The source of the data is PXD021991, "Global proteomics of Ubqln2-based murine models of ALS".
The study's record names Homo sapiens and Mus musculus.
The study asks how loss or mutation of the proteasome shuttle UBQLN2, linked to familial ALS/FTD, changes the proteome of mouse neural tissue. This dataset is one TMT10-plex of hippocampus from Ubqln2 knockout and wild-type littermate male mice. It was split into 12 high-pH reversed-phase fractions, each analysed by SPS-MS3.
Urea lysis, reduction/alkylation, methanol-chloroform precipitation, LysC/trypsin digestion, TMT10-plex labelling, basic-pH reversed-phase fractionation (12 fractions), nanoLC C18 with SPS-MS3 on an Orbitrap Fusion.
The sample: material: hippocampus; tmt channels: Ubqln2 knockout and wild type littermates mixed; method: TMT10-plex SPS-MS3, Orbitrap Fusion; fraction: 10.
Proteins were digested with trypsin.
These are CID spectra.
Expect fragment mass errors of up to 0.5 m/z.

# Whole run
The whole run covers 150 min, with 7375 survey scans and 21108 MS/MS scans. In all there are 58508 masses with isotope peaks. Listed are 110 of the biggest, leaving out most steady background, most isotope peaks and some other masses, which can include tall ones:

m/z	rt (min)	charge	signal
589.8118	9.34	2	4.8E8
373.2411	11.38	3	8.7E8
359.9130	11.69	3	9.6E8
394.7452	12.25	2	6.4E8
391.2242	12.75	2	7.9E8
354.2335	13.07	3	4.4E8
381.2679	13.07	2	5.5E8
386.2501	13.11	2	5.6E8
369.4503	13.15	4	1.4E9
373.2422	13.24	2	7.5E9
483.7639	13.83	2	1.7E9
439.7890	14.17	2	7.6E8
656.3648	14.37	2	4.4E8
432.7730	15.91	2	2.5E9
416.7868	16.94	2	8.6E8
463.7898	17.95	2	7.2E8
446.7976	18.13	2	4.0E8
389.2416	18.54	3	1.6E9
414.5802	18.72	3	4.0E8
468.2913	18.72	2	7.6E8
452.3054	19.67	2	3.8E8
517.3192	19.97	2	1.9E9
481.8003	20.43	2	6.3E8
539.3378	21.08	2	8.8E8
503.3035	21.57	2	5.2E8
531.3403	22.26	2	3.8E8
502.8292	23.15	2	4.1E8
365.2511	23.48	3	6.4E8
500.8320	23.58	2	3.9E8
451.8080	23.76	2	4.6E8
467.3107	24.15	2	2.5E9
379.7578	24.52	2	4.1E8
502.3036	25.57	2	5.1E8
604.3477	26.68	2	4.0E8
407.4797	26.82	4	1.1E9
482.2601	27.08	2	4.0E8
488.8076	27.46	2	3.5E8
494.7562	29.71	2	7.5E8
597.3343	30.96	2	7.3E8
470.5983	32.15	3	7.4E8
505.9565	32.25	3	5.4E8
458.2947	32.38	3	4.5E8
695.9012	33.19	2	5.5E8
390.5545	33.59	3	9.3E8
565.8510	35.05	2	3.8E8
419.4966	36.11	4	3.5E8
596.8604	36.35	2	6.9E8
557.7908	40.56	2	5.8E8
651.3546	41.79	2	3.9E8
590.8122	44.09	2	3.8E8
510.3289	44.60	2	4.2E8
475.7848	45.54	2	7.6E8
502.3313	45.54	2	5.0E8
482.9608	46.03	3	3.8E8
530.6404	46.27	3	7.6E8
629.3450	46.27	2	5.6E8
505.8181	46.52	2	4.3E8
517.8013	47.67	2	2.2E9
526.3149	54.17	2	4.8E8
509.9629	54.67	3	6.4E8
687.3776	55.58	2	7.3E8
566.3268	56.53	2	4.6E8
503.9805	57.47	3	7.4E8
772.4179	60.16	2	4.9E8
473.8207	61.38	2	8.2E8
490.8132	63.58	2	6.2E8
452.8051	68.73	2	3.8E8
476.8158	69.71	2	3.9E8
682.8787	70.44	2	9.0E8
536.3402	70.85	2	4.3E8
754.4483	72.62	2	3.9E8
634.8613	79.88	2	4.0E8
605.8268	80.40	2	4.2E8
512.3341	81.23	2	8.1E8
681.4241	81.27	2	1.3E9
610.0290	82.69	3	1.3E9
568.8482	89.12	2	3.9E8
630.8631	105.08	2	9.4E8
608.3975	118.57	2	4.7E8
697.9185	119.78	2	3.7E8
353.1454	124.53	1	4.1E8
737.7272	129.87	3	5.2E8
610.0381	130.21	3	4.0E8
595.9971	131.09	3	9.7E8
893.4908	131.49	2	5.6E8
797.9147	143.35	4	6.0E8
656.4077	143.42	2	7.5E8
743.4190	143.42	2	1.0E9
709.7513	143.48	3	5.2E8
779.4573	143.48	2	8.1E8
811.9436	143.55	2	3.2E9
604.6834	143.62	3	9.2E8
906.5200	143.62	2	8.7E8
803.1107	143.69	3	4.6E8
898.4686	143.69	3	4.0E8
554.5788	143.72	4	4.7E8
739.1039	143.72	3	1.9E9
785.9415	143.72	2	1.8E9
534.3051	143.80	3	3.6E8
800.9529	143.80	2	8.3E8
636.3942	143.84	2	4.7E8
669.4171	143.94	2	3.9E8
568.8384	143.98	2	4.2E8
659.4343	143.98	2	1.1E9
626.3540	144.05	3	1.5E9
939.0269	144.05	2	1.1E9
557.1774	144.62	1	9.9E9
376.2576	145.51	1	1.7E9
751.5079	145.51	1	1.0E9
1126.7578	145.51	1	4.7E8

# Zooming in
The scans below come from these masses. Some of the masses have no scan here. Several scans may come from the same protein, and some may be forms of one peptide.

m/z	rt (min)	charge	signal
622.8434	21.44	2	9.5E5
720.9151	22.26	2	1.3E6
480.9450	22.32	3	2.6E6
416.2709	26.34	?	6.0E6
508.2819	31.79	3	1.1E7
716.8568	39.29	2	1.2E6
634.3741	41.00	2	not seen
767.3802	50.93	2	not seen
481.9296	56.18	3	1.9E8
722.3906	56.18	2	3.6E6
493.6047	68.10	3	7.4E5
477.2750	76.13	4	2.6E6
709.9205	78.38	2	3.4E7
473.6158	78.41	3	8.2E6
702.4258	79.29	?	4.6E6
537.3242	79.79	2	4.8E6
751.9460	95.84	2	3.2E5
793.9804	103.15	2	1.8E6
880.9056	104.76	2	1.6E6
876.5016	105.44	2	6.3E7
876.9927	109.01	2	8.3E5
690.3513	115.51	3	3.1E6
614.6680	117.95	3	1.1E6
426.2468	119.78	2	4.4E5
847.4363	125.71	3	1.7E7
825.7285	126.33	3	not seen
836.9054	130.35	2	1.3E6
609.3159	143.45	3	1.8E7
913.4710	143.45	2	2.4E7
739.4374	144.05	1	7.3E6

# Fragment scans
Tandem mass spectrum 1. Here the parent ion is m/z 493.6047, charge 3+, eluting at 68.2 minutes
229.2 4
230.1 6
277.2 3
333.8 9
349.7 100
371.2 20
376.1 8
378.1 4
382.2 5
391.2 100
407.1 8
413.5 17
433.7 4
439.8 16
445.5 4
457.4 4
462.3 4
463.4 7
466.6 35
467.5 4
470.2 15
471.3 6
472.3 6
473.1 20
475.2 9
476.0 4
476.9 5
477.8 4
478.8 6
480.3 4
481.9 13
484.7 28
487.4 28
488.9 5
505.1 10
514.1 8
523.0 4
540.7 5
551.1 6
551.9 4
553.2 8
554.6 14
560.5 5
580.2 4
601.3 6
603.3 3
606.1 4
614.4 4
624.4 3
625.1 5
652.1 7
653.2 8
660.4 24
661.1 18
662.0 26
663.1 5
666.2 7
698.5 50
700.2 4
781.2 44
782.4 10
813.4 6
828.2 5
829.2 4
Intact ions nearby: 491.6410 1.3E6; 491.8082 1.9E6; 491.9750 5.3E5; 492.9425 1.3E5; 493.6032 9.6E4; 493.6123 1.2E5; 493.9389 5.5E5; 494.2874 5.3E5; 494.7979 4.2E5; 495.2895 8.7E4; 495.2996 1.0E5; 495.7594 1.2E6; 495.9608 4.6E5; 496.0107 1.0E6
Top hit: (tmt)-HGELDPMVPVR [99%]
Source protein: Acyl-protein thioesterase 2 (Lypla2, Q9WTL7)
Matched peaks: y3 = 371.2 | y4 = 470.2 | y5 = 601.3 | y6 = 698.5 | y6(2+) = 349.7 | y7 = 813.4 | b3 = 553.2 | b4 = 666.2 | b4(2+) = 333.8 | b5 = 781.2 | b5(2+) = 391.2 | b6(2+) = 439.8 | b7(2+) = 505.1 | b8(2+) = 554.6 | b9(2+) = 603.3 | b10(2+) = 653.2 | y4 13C = 471.3 | b5 13C = 782.4

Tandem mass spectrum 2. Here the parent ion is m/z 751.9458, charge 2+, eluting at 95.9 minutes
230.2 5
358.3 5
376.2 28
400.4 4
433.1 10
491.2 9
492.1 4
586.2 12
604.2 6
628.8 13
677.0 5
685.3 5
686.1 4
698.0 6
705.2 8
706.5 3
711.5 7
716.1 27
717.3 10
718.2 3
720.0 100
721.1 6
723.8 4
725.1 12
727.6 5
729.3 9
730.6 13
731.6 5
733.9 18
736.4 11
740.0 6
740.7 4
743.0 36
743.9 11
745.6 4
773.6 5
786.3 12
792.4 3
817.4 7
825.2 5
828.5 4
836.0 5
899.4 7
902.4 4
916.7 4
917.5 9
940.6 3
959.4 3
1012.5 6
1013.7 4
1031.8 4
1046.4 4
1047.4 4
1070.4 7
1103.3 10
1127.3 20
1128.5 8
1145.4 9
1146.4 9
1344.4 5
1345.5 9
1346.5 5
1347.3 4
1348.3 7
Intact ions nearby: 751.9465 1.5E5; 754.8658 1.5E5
Top hit: (tmt)-QVEAELIDK(tmt) [99%]
Source protein: Dedicator of cytokinesis protein 3 (Dock3, Q8CIQ7)
Matched peaks: y1 = 376.2 | y2 = 491.2 | y3 = 604.2 | y6 = 917.5 | y7 = 1046.4 | y8 = 1145.4 | b3 = 586.2 | b5 = 786.3 | b7 = 1012.5 | b8 = 1127.3 | y5-H2O = 828.5 | prec-H2O(2+) = 743.0 | y2 13C = 492.1

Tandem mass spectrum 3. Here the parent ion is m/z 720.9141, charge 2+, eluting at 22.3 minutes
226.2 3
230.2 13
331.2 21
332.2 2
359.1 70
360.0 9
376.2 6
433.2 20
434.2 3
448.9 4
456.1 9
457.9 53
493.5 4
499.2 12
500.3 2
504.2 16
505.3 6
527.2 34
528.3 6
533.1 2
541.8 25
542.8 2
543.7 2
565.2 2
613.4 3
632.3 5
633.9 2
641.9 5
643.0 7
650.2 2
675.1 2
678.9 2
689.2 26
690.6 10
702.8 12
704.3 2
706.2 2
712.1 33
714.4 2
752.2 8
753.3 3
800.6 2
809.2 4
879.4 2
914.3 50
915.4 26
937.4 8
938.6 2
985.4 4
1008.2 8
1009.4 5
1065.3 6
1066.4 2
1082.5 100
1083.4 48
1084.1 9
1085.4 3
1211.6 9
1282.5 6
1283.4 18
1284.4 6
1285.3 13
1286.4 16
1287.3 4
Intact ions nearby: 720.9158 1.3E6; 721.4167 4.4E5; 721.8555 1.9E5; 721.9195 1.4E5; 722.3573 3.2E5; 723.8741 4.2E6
Top hit: (tmt)-EPAPQGQAGK(tmt) [99%]
Source protein: ATP-binding cassette sub-family C member 8 (Abcc8, B2RUS7)
Matched peaks: y1 = 376.2 | y2 = 433.2 | y3 = 504.2 | y4 = 632.3 | y5 = 689.2 | y7 = 914.3 | y7(2+) = 457.9 | y8 = 985.4 | y9 = 1082.5 | y9(2+) = 541.8 | b1 = 359.1 | b2 = 456.1 | b3 = 527.2 | b5 = 752.2 | b6 = 809.2 | b7 = 937.4 | b9 = 1065.3 | a1 = 331.2 | a3 = 499.2 | prec-H2O(2+) = 712.1 | b1 13C = 360.0 | y2 13C = 434.2 | y3 13C = 505.3 | b3 13C = 528.3 | b5 13C = 753.3 | y7 13C = 915.4 | b9 13C = 1066.4 | y9 13C = 1083.4

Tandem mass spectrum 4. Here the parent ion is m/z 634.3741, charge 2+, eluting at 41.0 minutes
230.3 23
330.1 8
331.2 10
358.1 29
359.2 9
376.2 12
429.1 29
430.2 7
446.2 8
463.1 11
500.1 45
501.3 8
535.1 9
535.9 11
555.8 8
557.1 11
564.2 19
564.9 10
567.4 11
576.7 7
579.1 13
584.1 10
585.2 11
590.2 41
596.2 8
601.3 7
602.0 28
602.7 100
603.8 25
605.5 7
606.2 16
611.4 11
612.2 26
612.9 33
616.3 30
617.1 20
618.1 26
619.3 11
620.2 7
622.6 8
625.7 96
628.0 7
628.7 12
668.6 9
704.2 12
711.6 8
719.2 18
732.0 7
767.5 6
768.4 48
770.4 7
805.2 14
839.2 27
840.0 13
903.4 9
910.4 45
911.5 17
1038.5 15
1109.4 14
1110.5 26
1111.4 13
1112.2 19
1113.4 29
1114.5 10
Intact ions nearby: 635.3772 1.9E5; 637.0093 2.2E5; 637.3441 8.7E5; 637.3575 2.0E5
Top hit: (tmt)-QAAGFTSK(tmt) [99%]
Source protein: Sorting nexin-29 (Snx29, Q9D3S3)
Matched peaks: y1 = 376.2 | y2 = 463.1 | y3 = 564.2 | y5 = 768.4 | y6 = 839.2 | y7 = 910.4 | b1 = 358.1 | b2 = 429.1 | b3 = 500.1 | b4 = 557.1 | b5 = 704.2 | b6 = 805.2 | y2-NH3 = 446.2 | a1 = 330.1 | prec-H2O(2+) = 625.7 | b1 13C = 359.2 | b2 13C = 430.2 | b3 13C = 501.3 | y7 13C = 911.5

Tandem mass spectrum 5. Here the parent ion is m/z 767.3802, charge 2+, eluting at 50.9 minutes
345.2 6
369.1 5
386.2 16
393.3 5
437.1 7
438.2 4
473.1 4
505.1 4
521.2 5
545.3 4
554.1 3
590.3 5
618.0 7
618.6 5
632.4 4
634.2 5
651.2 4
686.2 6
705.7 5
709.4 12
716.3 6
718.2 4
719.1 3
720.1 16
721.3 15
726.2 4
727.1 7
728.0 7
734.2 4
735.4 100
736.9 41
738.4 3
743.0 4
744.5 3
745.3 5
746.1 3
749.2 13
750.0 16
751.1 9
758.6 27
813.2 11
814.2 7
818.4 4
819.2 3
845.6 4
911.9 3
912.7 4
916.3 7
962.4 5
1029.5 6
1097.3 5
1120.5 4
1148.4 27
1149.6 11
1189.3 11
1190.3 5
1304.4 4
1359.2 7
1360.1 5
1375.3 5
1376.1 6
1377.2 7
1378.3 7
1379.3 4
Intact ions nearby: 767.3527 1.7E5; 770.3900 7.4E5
Top hit: (tmt)-DC(cam)ISLGSGEPNR [99%]
Source protein: Dedicator of cytokinesis protein 3 (Dock3, Q8CIQ7)
Matched peaks: y3 = 386.2 | y7 = 716.3 | y9 = 916.3 | y10 = 1029.5 | y11 = 1189.3 | b1 = 345.2 | b2 = 505.1 | b5 = 818.4 | b7 = 962.4 | b9 = 1148.4 | y3-NH3 = 369.1 | y5-H2O = 554.1 | a3 = 590.3 | prec-H2O(2+) = 758.6 | y11 13C = 1190.3

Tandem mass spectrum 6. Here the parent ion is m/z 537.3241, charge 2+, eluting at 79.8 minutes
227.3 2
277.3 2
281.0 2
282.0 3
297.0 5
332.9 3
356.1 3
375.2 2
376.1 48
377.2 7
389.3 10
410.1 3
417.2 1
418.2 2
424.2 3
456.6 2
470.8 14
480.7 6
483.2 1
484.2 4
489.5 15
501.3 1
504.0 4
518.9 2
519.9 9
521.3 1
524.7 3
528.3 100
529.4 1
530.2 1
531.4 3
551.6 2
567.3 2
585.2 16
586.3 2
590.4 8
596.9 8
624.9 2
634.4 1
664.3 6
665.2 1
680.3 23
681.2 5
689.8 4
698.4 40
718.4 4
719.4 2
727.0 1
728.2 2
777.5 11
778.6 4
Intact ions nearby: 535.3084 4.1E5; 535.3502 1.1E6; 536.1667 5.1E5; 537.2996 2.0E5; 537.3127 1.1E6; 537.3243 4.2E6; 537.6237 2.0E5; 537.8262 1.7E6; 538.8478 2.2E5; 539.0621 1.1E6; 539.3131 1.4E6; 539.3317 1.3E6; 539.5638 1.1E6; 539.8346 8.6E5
Top hit: (ac)-ALEQTLK(tmt) [85%]; or (ac)-AIEQTIK(tmt) [15%]
Source protein: DnaJ homolog subfamily C member 24 (Dnajc24, Q91ZF0) (or a close relative)
Matched peaks for the leading candidate: y1 = 376.1 | y2 = 489.5 | y3 = 590.4 | y4 = 718.4 | y5(2+) = 424.2 | y6(2+) = 480.7 | b3 = 356.1 | b4 = 484.2 | b5 = 585.2 | b6 = 698.4 | b6-H2O = 680.3 | prec-H2O(2+) = 528.3 | y1 13C = 377.2 | b5 13C = 586.3 | y4 13C = 719.4

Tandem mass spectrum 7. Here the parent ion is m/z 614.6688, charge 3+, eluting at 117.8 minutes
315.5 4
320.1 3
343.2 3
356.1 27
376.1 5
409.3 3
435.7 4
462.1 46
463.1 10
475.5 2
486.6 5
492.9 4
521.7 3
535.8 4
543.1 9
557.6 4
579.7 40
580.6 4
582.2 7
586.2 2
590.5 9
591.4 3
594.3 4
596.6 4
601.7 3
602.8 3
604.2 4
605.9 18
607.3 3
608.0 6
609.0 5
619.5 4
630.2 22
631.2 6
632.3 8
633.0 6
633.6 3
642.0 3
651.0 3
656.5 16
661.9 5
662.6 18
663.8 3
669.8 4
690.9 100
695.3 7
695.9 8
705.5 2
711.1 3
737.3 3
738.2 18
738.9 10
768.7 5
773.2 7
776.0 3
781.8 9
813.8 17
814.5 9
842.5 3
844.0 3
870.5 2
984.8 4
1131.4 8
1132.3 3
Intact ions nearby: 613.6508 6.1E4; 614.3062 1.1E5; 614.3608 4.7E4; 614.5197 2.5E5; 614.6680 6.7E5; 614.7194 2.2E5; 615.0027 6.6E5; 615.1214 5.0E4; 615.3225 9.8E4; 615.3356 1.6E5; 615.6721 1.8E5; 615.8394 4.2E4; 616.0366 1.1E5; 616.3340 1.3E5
Top hit: (tmt)-LRPDFGGPPVDVGMR [99%]
Source protein: Gamma-aminobutyric acid receptor subunit beta-1 (Gabrb1, P50571)
Matched peaks: y4 = 462.1 | y7 = 773.2 | y8(2+) = 435.7 | y11 = 1131.4 | b1 = 343.2 | b4(2+) = 356.1 | b11(2+) = 690.9 | y4 13C = 463.1 | y11 13C = 1132.3

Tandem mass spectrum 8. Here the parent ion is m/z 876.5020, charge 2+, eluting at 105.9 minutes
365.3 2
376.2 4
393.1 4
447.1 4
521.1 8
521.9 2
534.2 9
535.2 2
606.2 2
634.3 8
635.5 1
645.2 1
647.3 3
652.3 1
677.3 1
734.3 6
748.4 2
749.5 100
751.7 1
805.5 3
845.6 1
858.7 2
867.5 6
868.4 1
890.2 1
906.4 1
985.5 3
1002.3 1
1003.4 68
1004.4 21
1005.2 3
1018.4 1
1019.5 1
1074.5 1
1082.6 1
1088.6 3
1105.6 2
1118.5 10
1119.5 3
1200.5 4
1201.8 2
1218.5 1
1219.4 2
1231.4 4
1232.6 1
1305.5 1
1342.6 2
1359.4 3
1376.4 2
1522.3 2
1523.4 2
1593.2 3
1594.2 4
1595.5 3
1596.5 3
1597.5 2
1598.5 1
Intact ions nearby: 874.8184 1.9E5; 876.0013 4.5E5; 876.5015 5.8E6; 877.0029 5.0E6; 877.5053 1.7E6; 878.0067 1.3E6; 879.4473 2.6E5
Top hit: (tmt)-YQLDPTASISAK(tmt) [99%]
Source protein: Non-selective voltage-gated ion channel VDAC2 (Vdac2, Q60930)
Matched peaks: y1 = 376.2 | y2 = 447.1 | y3 = 534.2 | y4 = 647.3 | y5 = 734.3 | y6 = 805.5 | y8 = 1003.4 | y9 = 1118.5 | b1 = 393.1 | b2 = 521.1 | b3 = 634.3 | b4 = 749.5 | b7 = 1018.4 | b8 = 1105.6 | y8-H2O = 985.5 | b9-H2O = 1200.5 | prec-H2O(2+) = 867.5 | y3 13C = 535.2 | y8 13C = 1004.4 | y9 13C = 1119.5

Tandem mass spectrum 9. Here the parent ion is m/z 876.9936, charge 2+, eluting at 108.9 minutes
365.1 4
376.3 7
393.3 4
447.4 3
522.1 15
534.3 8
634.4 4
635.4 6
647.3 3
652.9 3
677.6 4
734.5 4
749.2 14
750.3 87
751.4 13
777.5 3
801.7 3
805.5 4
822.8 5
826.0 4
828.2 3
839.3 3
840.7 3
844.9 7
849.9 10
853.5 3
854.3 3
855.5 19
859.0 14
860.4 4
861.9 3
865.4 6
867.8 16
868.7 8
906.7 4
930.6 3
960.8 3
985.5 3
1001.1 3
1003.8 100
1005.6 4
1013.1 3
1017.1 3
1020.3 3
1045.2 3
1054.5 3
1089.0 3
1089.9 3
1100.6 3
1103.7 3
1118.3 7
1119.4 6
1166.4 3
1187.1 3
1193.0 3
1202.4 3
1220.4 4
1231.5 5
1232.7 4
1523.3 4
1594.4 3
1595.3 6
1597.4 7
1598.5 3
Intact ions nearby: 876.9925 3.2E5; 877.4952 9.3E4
Relative to scan 8, this peptide measures about 0.98 Da heavier. The peaks in common include that scan's b1, y1, y2, y3, y4, y5, y6 and y8.
Top hit: (tmt)-YQ(deam)LDPTASISAK(tmt) [99%]
Source protein: Non-selective voltage-gated ion channel VDAC2 (Vdac2, Q60930)
Matched peaks: y1 = 376.3 | y2 = 447.4 | y3 = 534.3 | y4 = 647.3 | y5 = 734.5 | y6 = 805.5 | y7 = 906.7 | y8 = 1003.8 | b1 = 393.3 | b2 = 522.1 | b3 = 635.4 | b4 = 750.3 | y8-H2O = 985.5 | y9-H2O = 1100.6 | a1 = 365.1 | prec-H2O(2+) = 867.8 | b4 13C = 751.4

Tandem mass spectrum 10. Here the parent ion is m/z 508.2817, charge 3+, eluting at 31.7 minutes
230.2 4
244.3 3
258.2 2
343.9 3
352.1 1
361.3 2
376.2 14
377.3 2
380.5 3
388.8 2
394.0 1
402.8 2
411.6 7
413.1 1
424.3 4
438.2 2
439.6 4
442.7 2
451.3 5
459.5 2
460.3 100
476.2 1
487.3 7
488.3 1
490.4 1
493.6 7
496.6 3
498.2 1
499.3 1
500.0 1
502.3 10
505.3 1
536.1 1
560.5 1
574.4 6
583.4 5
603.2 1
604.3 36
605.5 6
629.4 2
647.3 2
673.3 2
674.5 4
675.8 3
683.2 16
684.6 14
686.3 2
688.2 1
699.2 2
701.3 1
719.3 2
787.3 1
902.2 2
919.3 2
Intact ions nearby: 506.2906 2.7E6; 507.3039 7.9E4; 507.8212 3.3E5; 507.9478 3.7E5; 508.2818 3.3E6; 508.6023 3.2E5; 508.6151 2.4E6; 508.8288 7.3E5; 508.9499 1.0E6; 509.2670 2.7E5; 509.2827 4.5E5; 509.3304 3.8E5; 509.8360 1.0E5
Top hit: (tmt)-REMGTDVEK(tmt) [99%]
Source protein: A-kinase anchor protein 12 (Akap12, Q9WTQ5)
Matched peaks: y1 = 376.2 | y3 = 604.3 | y4 = 719.3 | y6(2+) = 439.6 | b2(2+) = 258.2 | b6(2+) = 460.3 | b8(2+) = 574.4 | prec-H2O(3+) = 502.3 | y1 13C = 377.3 | y3 13C = 605.5

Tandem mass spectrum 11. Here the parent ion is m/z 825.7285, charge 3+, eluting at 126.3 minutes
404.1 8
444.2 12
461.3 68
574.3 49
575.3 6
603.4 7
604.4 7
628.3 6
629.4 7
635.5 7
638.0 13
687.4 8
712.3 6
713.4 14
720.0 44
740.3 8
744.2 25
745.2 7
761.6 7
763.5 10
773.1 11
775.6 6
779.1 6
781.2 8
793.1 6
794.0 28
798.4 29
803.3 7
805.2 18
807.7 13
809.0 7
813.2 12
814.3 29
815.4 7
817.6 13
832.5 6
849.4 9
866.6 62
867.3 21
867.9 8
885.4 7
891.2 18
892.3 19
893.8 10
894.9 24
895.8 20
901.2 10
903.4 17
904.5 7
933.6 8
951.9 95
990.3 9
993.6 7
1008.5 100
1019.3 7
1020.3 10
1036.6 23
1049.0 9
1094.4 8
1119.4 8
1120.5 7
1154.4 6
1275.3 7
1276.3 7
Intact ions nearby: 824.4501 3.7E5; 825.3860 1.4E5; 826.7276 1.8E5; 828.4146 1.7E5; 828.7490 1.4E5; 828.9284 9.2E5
Top hit: (tmt)-DVC(cam)VEASESSYQFGIIGNDR [99%]
Source protein: 182 kDa tankyrase-1-binding protein (Tnks1bp1, P58871)
Matched peaks: y3 = 404.1 | y4 = 461.3 | y5 = 574.3 | y6 = 687.4 | y7 = 744.2 | y9 = 1019.3 | y11(2+) = 635.5 | b2 = 444.2 | b3 = 604.4 | b5 = 832.5 | b6 = 903.4 | b7 = 990.3 | b8 = 1119.4 | b12(2+) = 793.1 | b13(2+) = 866.6 | b14(2+) = 894.9 | b15(2+) = 951.9 | b17(2+) = 1036.6 | b6-H2O = 885.4 | b11-H2O(2+) = 720.0 | y5 13C = 575.3 | y7 13C = 745.2 | b6 13C = 904.5 | b8 13C = 1120.5

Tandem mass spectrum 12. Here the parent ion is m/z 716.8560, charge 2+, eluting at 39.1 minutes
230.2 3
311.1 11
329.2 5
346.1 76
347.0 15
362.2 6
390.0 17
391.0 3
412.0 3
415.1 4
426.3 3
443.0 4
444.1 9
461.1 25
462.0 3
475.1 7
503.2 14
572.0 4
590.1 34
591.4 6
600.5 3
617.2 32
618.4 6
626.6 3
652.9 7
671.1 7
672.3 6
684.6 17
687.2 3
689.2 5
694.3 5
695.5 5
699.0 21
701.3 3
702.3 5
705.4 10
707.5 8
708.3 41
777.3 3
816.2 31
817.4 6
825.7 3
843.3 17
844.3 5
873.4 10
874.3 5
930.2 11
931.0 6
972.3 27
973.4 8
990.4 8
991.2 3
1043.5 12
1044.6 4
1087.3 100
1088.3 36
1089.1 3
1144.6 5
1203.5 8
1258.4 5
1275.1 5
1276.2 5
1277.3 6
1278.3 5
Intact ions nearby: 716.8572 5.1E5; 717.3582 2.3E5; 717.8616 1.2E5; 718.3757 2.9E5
Top hit: (tmt)-C(cam)LSPEGVN(deam)GNR [90%]; or (tmt)-C(cam)ISPEGVN(deam)GNR [10%]
Source protein: Serine/threonine-protein kinase DCLK2 (Dclk2, Q6PGN3)
Matched peaks for the leading candidate: y3 = 346.1 | y4 = 461.1 | y6 = 617.2 | y8 = 843.3 | y9 = 930.2 | y10 = 1043.5 | b1 = 390.0 | b2 = 503.2 | b3 = 590.1 | b4 = 687.2 | b5 = 816.2 | b6 = 873.4 | b7 = 972.3 | b8 = 1087.3 | b10 = 1258.4 | y4-H2O = 443.0 | y4-NH3 = 444.1 | a1 = 362.2 | a2 = 475.1 | b1 13C = 391.0 | y4 13C = 462.0 | b5 13C = 817.4 | y8 13C = 844.3 | b6 13C = 874.3 | y9 13C = 931.0 | b7 13C = 973.4 | y10 13C = 1044.6 | b8 13C = 1088.3

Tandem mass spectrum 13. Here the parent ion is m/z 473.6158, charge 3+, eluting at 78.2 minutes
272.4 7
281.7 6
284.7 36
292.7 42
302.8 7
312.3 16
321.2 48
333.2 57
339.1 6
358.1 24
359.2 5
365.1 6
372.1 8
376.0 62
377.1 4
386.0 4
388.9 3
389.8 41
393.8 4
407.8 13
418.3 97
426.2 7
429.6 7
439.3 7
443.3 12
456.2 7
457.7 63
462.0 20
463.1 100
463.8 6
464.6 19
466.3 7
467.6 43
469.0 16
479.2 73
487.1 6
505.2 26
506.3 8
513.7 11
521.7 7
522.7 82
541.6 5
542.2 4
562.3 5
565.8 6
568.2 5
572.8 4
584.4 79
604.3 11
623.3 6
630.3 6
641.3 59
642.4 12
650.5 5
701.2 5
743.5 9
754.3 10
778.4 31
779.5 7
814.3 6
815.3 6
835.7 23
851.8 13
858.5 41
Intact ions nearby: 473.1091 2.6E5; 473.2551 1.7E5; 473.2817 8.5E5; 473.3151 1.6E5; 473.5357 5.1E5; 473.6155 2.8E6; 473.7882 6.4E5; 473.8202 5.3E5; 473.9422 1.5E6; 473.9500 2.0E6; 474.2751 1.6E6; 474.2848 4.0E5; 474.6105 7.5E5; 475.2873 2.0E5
Top hit: (tmt)-QLPPLGPTNPR [99%]
Source protein: Ras/Rap GTPase-activating protein SynGAP (Syngap1, F6SEU4)
Matched peaks: y4 = 487.1 | y5 = 584.4 | y5(2+) = 292.7 | y6 = 641.3 | y6(2+) = 321.2 | y7 = 754.3 | y8(2+) = 426.2 | b1 = 358.1 | b5 = 778.4 | b5(2+) = 389.8 | b6 = 835.7 | b6(2+) = 418.3 | y6-H2O(2+) = 312.3 | a2 = 443.3 | b1 13C = 359.2 | y6 13C = 642.4 | b5 13C = 779.5

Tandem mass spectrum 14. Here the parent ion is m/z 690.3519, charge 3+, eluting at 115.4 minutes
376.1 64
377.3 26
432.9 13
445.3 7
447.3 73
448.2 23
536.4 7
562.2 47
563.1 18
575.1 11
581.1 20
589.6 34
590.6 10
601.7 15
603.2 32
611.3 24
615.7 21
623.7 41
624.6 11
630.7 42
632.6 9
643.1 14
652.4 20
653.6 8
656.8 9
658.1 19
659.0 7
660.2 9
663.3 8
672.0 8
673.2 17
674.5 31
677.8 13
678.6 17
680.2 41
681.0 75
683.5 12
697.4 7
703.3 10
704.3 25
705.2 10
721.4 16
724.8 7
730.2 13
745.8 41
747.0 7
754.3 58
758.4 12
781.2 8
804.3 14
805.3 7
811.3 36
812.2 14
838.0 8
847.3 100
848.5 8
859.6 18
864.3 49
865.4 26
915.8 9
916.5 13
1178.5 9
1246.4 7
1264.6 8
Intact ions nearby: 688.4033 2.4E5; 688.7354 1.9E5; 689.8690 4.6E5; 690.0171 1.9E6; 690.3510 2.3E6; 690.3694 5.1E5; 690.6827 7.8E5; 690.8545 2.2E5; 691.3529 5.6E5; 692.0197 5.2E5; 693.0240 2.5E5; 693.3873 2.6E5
Top hit: (tmt)-DVM(ox)IC(cam)PDTSLEDAK(tmt) with an M+1 precursor [85%]; or none of these [15%]
Source protein: Parkinson disease protein 7 homolog (Park7, Q99LX0)
Matched peaks: y1 = 376.1 | y2 = 447.3 | y3 = 562.2 | y5 = 804.3 | y9(2+) = 603.2 | b4 = 704.3 | b5 = 864.3 | b8(2+) = 589.6 | b9 = 1264.6 | b9(2+) = 632.6 | b11(2+) = 754.3 | b12(2+) = 811.3 | b13(2+) = 847.3 | y4-H2O = 673.2 | b9-H2O(2+) = 623.7 | b10-H2O(2+) = 680.2 | b13-H2O(2+) = 838.0 | y2 13C = 448.2 | y3 13C = 563.1 | b4 13C = 705.2 | y5 13C = 805.3 | b5 13C = 865.4

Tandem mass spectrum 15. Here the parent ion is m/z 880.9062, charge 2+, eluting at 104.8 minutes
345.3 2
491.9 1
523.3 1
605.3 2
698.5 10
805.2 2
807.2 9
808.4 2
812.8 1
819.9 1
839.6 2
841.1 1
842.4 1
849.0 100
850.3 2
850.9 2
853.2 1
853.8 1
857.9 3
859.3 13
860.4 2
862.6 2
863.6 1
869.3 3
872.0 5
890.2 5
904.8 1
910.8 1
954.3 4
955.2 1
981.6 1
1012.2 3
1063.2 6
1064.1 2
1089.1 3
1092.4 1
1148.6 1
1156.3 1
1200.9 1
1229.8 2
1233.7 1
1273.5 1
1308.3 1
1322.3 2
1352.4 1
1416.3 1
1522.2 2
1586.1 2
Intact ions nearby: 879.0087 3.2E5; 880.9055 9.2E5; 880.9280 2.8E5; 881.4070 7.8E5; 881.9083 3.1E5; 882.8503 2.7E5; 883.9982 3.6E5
Top hit: (tmt)-DFLSDMAM(ox)SEVDR [70%]; or (tmt)-DFLSDM(ox)AMSEVDR [20%]
Source protein: Ras/Rap GTPase-activating protein SynGAP (Syngap1, F6SEU4)
Matched peaks for the leading candidate: y8 = 954.3 | b5 = 807.2 | prec-H2O(2+) = 872.0 | b5 13C = 808.4 | y8 13C = 955.2

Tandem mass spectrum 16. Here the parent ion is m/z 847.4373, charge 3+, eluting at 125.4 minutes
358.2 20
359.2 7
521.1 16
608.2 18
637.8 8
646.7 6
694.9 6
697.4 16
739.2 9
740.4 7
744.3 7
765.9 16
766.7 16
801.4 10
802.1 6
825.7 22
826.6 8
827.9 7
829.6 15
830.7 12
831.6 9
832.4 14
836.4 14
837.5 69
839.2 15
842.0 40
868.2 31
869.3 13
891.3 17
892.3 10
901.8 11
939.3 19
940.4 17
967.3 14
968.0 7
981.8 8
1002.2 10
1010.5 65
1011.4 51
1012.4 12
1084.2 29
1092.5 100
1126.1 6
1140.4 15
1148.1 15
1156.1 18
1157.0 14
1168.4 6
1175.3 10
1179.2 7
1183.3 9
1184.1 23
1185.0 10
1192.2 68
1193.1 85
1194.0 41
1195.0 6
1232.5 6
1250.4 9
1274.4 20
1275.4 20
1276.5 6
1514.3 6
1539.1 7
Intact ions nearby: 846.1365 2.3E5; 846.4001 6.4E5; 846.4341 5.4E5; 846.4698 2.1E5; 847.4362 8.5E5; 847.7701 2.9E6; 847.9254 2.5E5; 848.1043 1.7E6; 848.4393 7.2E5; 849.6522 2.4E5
Top hit: (tmt)-QYSMEAAPAAPFRPSQGFLSR [99%]
Source protein: Ras/Rap GTPase-activating protein SynGAP (Syngap1, F6SEU4)
Matched peaks: y8 = 891.3 | y11(2+) = 646.7 | y14(2+) = 765.9 | y15(2+) = 801.4 | y17(2+) = 901.8 | y18(2+) = 967.3 | y20(2+) = 1092.5 | b1 = 358.2 | b2 = 521.1 | b3 = 608.2 | b4 = 739.2 | b5 = 868.2 | b6 = 939.3 | b13(2+) = 825.7 | b16(2+) = 981.8 | b19(2+) = 1140.4 | b20(2+) = 1184.1 | b10-NH3 = 1232.5 | y19(2+) or b7 = 1010.5 | b1 13C = 359.2 | b5 13C = 869.3 | y8 13C = 892.3

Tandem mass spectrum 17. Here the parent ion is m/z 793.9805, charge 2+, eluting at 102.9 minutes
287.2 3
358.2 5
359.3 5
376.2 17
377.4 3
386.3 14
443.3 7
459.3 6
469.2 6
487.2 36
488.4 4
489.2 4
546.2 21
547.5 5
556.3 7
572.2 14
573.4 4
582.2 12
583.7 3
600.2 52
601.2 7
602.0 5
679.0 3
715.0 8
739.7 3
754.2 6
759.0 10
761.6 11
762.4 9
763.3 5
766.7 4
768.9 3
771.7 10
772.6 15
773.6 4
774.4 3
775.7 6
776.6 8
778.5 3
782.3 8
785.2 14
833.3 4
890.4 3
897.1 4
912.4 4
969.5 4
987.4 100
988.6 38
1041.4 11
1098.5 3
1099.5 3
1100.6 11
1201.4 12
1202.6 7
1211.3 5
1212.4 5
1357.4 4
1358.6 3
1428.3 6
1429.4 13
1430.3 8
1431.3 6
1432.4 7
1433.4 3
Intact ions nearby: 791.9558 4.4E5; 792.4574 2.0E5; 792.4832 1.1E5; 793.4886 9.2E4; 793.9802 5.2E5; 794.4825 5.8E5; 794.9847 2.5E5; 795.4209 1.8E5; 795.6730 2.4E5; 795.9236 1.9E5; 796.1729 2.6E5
Top hit: (tmt)-GVTLPGASEGIK(tmt) [99%]
Source protein: Sodium- and chloride-dependent GABA transporter 3 (Slc6a11, P31650)
Matched peaks: y1 = 376.2 | y2 = 489.2 | y3 = 546.2 | y5 = 762.4 | y6 = 833.3 | y7 = 890.4 | y8 = 987.4 | y9 = 1100.6 | y10 = 1201.4 | b1 = 287.2 | b2 = 386.3 | b3 = 487.2 | b4 = 600.2 | b6 = 754.2 | b8 = 912.4 | b9 = 1041.4 | b10 = 1098.5 | y8-H2O = 969.5 | b3-H2O = 469.2 | b4-H2O = 582.2 | a3 = 459.3 | a4 = 572.2 | prec-H2O(2+) = 785.2 | y1 13C = 377.4 | b3 13C = 488.4 | b4 13C = 601.2 | y5 13C = 763.3 | y8 13C = 988.6 | y10 13C = 1202.6

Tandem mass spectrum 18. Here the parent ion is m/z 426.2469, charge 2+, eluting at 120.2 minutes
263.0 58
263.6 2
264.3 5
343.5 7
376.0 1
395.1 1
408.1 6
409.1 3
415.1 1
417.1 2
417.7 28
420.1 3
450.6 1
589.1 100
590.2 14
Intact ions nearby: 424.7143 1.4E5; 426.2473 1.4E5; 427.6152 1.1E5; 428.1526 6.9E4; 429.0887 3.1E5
Top hit: unidentified

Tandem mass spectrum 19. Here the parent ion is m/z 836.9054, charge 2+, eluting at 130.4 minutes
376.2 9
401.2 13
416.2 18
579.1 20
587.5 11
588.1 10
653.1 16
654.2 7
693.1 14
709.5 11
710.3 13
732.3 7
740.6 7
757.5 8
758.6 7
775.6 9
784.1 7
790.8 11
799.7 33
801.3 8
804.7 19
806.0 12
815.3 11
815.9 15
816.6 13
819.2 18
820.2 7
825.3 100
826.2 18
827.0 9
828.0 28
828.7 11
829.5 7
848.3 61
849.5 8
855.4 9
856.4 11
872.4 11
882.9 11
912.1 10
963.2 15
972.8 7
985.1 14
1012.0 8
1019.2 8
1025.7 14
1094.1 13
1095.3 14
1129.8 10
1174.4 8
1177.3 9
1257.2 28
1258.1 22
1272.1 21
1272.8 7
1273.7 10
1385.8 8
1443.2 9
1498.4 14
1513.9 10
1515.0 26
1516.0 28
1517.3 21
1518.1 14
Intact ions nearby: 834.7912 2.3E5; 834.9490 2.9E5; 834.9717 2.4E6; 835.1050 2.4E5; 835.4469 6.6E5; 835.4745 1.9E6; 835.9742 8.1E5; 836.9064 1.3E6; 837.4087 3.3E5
Top hit: (tmt)-WYMDC(cam)SAELIR [99%]
Source protein: Dedicator of cytokinesis protein 3 (Dock3, Q8CIQ7)
Matched peaks: y3 = 401.2 | y7 = 848.3 | y8 = 963.2 | y9 = 1094.1 | y10 = 1257.2 | b1 = 416.2 | b2 = 579.1 | b3 = 710.3 | b4 = 825.3 | b5 = 985.1 | b10 = 1498.4 | prec-H2O(2+) = 828.0 | b4 13C = 826.2 | y7 13C = 849.5 | y10 13C = 1258.1

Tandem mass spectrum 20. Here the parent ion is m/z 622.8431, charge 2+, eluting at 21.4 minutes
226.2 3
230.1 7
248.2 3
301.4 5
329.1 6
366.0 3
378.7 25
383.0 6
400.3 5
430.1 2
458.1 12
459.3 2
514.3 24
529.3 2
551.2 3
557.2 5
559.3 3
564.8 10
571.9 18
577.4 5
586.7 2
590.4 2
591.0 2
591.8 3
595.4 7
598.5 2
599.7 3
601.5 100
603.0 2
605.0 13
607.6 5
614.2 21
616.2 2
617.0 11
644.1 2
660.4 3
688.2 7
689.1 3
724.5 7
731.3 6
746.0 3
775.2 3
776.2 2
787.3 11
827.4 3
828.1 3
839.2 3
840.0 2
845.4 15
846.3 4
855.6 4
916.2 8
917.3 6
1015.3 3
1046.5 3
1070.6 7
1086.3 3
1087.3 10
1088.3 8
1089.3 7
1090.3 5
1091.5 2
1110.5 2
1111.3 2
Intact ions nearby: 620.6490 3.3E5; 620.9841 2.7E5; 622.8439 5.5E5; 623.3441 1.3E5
Top hit: (tmt)-VEVSSNPQR [99%]
Source protein: Cullin-7 (Cul7, Q8VE73)
Matched peaks: y3 = 400.3 | y4 = 514.3 | y5 = 601.5 | y6 = 688.2 | y7 = 787.3 | y8 = 916.2 | b1 = 329.1 | b2 = 458.1 | b3 = 557.2 | b5 = 731.3 | b6 = 845.4 | b8 = 1070.6 | y3-NH3 = 383.0 | b6-H2O = 827.4 | a2 = 430.1 | a3 = 529.3 | y6 13C = 689.1 | b6 13C = 846.3

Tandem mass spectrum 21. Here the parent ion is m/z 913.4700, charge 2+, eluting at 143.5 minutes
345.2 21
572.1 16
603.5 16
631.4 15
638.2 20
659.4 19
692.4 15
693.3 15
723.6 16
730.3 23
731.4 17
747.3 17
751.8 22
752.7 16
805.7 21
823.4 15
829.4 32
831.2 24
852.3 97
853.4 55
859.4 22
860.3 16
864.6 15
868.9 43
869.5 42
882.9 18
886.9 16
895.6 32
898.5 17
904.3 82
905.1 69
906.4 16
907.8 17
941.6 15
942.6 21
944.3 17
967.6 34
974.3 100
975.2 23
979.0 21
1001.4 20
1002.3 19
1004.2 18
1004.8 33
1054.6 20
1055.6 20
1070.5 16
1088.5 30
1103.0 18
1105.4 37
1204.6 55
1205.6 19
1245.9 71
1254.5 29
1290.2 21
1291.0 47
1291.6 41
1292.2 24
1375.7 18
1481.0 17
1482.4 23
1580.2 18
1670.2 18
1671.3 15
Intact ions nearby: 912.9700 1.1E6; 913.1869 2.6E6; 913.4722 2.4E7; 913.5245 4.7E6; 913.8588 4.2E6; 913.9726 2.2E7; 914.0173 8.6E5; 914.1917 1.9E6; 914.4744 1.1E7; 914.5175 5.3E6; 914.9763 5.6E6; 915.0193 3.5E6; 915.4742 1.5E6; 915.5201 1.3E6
Top hit: (tmt)-DLNSSIDLQSFMAR [90%]
Source protein: Ras/Rap GTPase-activating protein SynGAP (Syngap1, F6SEU4)
Matched peaks: y7 = 852.3 | y8 = 967.6 | y11 = 1254.5 | b1 = 345.2 | b3 = 572.1 | b4 = 659.4 | b6 = 859.4 | b7 = 974.3 | b8-NH3 = 1070.5 | a4 = 631.4 | prec-H2O(2+) = 904.3 | y7 13C = 853.4 | b6 13C = 860.3 | b7 13C = 975.2

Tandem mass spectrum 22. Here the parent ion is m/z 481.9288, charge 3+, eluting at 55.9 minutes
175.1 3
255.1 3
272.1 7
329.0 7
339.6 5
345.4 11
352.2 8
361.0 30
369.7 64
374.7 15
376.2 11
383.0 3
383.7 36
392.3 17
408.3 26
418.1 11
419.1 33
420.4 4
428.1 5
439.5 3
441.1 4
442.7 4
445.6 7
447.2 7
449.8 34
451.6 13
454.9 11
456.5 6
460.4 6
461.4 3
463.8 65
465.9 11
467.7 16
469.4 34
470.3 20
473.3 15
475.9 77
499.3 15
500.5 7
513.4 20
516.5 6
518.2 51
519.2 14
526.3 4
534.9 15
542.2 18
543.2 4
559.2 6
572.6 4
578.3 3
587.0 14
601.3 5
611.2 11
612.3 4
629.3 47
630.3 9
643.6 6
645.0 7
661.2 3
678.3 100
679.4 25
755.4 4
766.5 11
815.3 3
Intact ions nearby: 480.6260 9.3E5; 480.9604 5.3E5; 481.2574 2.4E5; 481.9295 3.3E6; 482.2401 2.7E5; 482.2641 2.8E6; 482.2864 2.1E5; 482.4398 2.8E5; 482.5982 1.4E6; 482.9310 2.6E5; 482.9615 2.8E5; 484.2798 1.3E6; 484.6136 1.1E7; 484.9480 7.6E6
Top hit: (tmt)-VVNSHC(cam)VFPR [99%]
Source protein: Ras/Rap GTPase-activating protein SynGAP (Syngap1, F6SEU4)
Matched peaks: y1 = 175.1 | y2 = 272.1 | y3 = 419.1 | y4 = 518.2 | y5 = 678.3 | y6 = 815.3 | y6(2+) = 408.3 | y7(2+) = 451.6 | b3 = 542.2 | b4 = 629.3 | b5(2+) = 383.7 | b6(2+) = 463.8 | b7(2+) = 513.4 | b8(2+) = 587.0 | y2-NH3 = 255.1 | y5-NH3 = 661.2 | b4-H2O = 611.2 | b5-H2O(2+) = 374.7 | a4 = 601.3 | prec-H2O(3+) = 475.9 | y4 13C = 519.2 | b3 13C = 543.2 | b4 13C = 630.3 | y5 13C = 679.4

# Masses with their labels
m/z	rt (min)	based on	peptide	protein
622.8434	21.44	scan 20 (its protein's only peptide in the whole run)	(tmt)-VEVSSNPQR	Cul7 (rests on one peptide)
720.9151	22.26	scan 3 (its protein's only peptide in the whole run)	(tmt)-EPAPQGQAGK(tmt)	Abcc8 (rests on one peptide)
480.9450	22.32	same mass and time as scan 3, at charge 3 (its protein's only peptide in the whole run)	(tmt)-EPAPQGQAGK(tmt)	Abcc8 (rests on one peptide)
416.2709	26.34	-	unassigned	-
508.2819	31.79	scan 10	(tmt)-REMGTDVEK(tmt)	Akap12
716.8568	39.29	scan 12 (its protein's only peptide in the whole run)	(tmt)-C(cam)LSPEGVN(deam)GNR	Dclk2 (rests on one peptide)
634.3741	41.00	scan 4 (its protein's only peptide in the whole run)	(tmt)-QAAGFTSK(tmt)	Snx29 (rests on one peptide)
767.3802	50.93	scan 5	(tmt)-DC(cam)ISLGSGEPNR	Dock3
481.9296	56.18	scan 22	(tmt)-VVNSHC(cam)VFPR	Syngap1
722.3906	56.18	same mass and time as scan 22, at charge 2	(tmt)-VVNSHC(cam)VFPR	Syngap1
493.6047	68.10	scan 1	(tmt)-HGELDPMVPVR	Lypla2
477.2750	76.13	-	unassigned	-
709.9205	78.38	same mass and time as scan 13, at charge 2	(tmt)-QLPPLGPTNPR	Syngap1
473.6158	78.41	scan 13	(tmt)-QLPPLGPTNPR	Syngap1
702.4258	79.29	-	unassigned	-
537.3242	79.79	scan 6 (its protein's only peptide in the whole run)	(ac)-ALEQTLK(tmt)	Dnajc24 (or a close relative) (rests on one peptide)
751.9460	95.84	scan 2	(tmt)-QVEAELIDK(tmt)	Dock3
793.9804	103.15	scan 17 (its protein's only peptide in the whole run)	(tmt)-GVTLPGASEGIK(tmt)	Slc6a11 (rests on one peptide)
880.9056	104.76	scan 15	(tmt)-DFLSDMAM(ox)SEVDR (site uncertain)	Syngap1
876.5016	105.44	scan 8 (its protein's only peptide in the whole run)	(tmt)-YQLDPTASISAK(tmt)	Vdac2 (rests on one peptide)
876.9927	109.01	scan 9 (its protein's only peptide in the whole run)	(tmt)-YQ(deam)LDPTASISAK(tmt)	Vdac2 (rests on one peptide)
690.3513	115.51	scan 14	(tmt)-DVM(ox)IC(cam)PDTSLEDAK(tmt) with an M+1 precursor	Park7
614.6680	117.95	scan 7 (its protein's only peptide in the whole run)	(tmt)-LRPDFGGPPVDVGMR	Gabrb1 (rests on one peptide)
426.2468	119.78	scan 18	unassigned	-
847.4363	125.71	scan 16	(tmt)-QYSMEAAPAAPFRPSQGFLSR	Syngap1
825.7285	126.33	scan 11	(tmt)-DVC(cam)VEASESSYQFGIIGNDR	Tnks1bp1
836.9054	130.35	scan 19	(tmt)-WYMDC(cam)SAELIR	Dock3
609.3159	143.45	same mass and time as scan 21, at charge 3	(tmt)-DLNSSIDLQSFMAR	Syngap1
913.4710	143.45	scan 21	(tmt)-DLNSSIDLQSFMAR	Syngap1
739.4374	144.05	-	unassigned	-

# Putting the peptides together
- Scans 2, 5 and 19: 3 peptides of Dedicator of cytokinesis protein 3 (Dock3, Q8CIQ7). These scans cover residues 460-471, 708-718 and 1131-1139 of its 2027 residues.
- Scans 13, 15, 16, 21 and 22: 5 peptides of Ras/Rap GTPase-activating protein SynGAP (Syngap1, F6SEU4). These scans cover residues 115-135, 463-475, 554-563, 762-775 and 1295-1305 of its 1340 residues.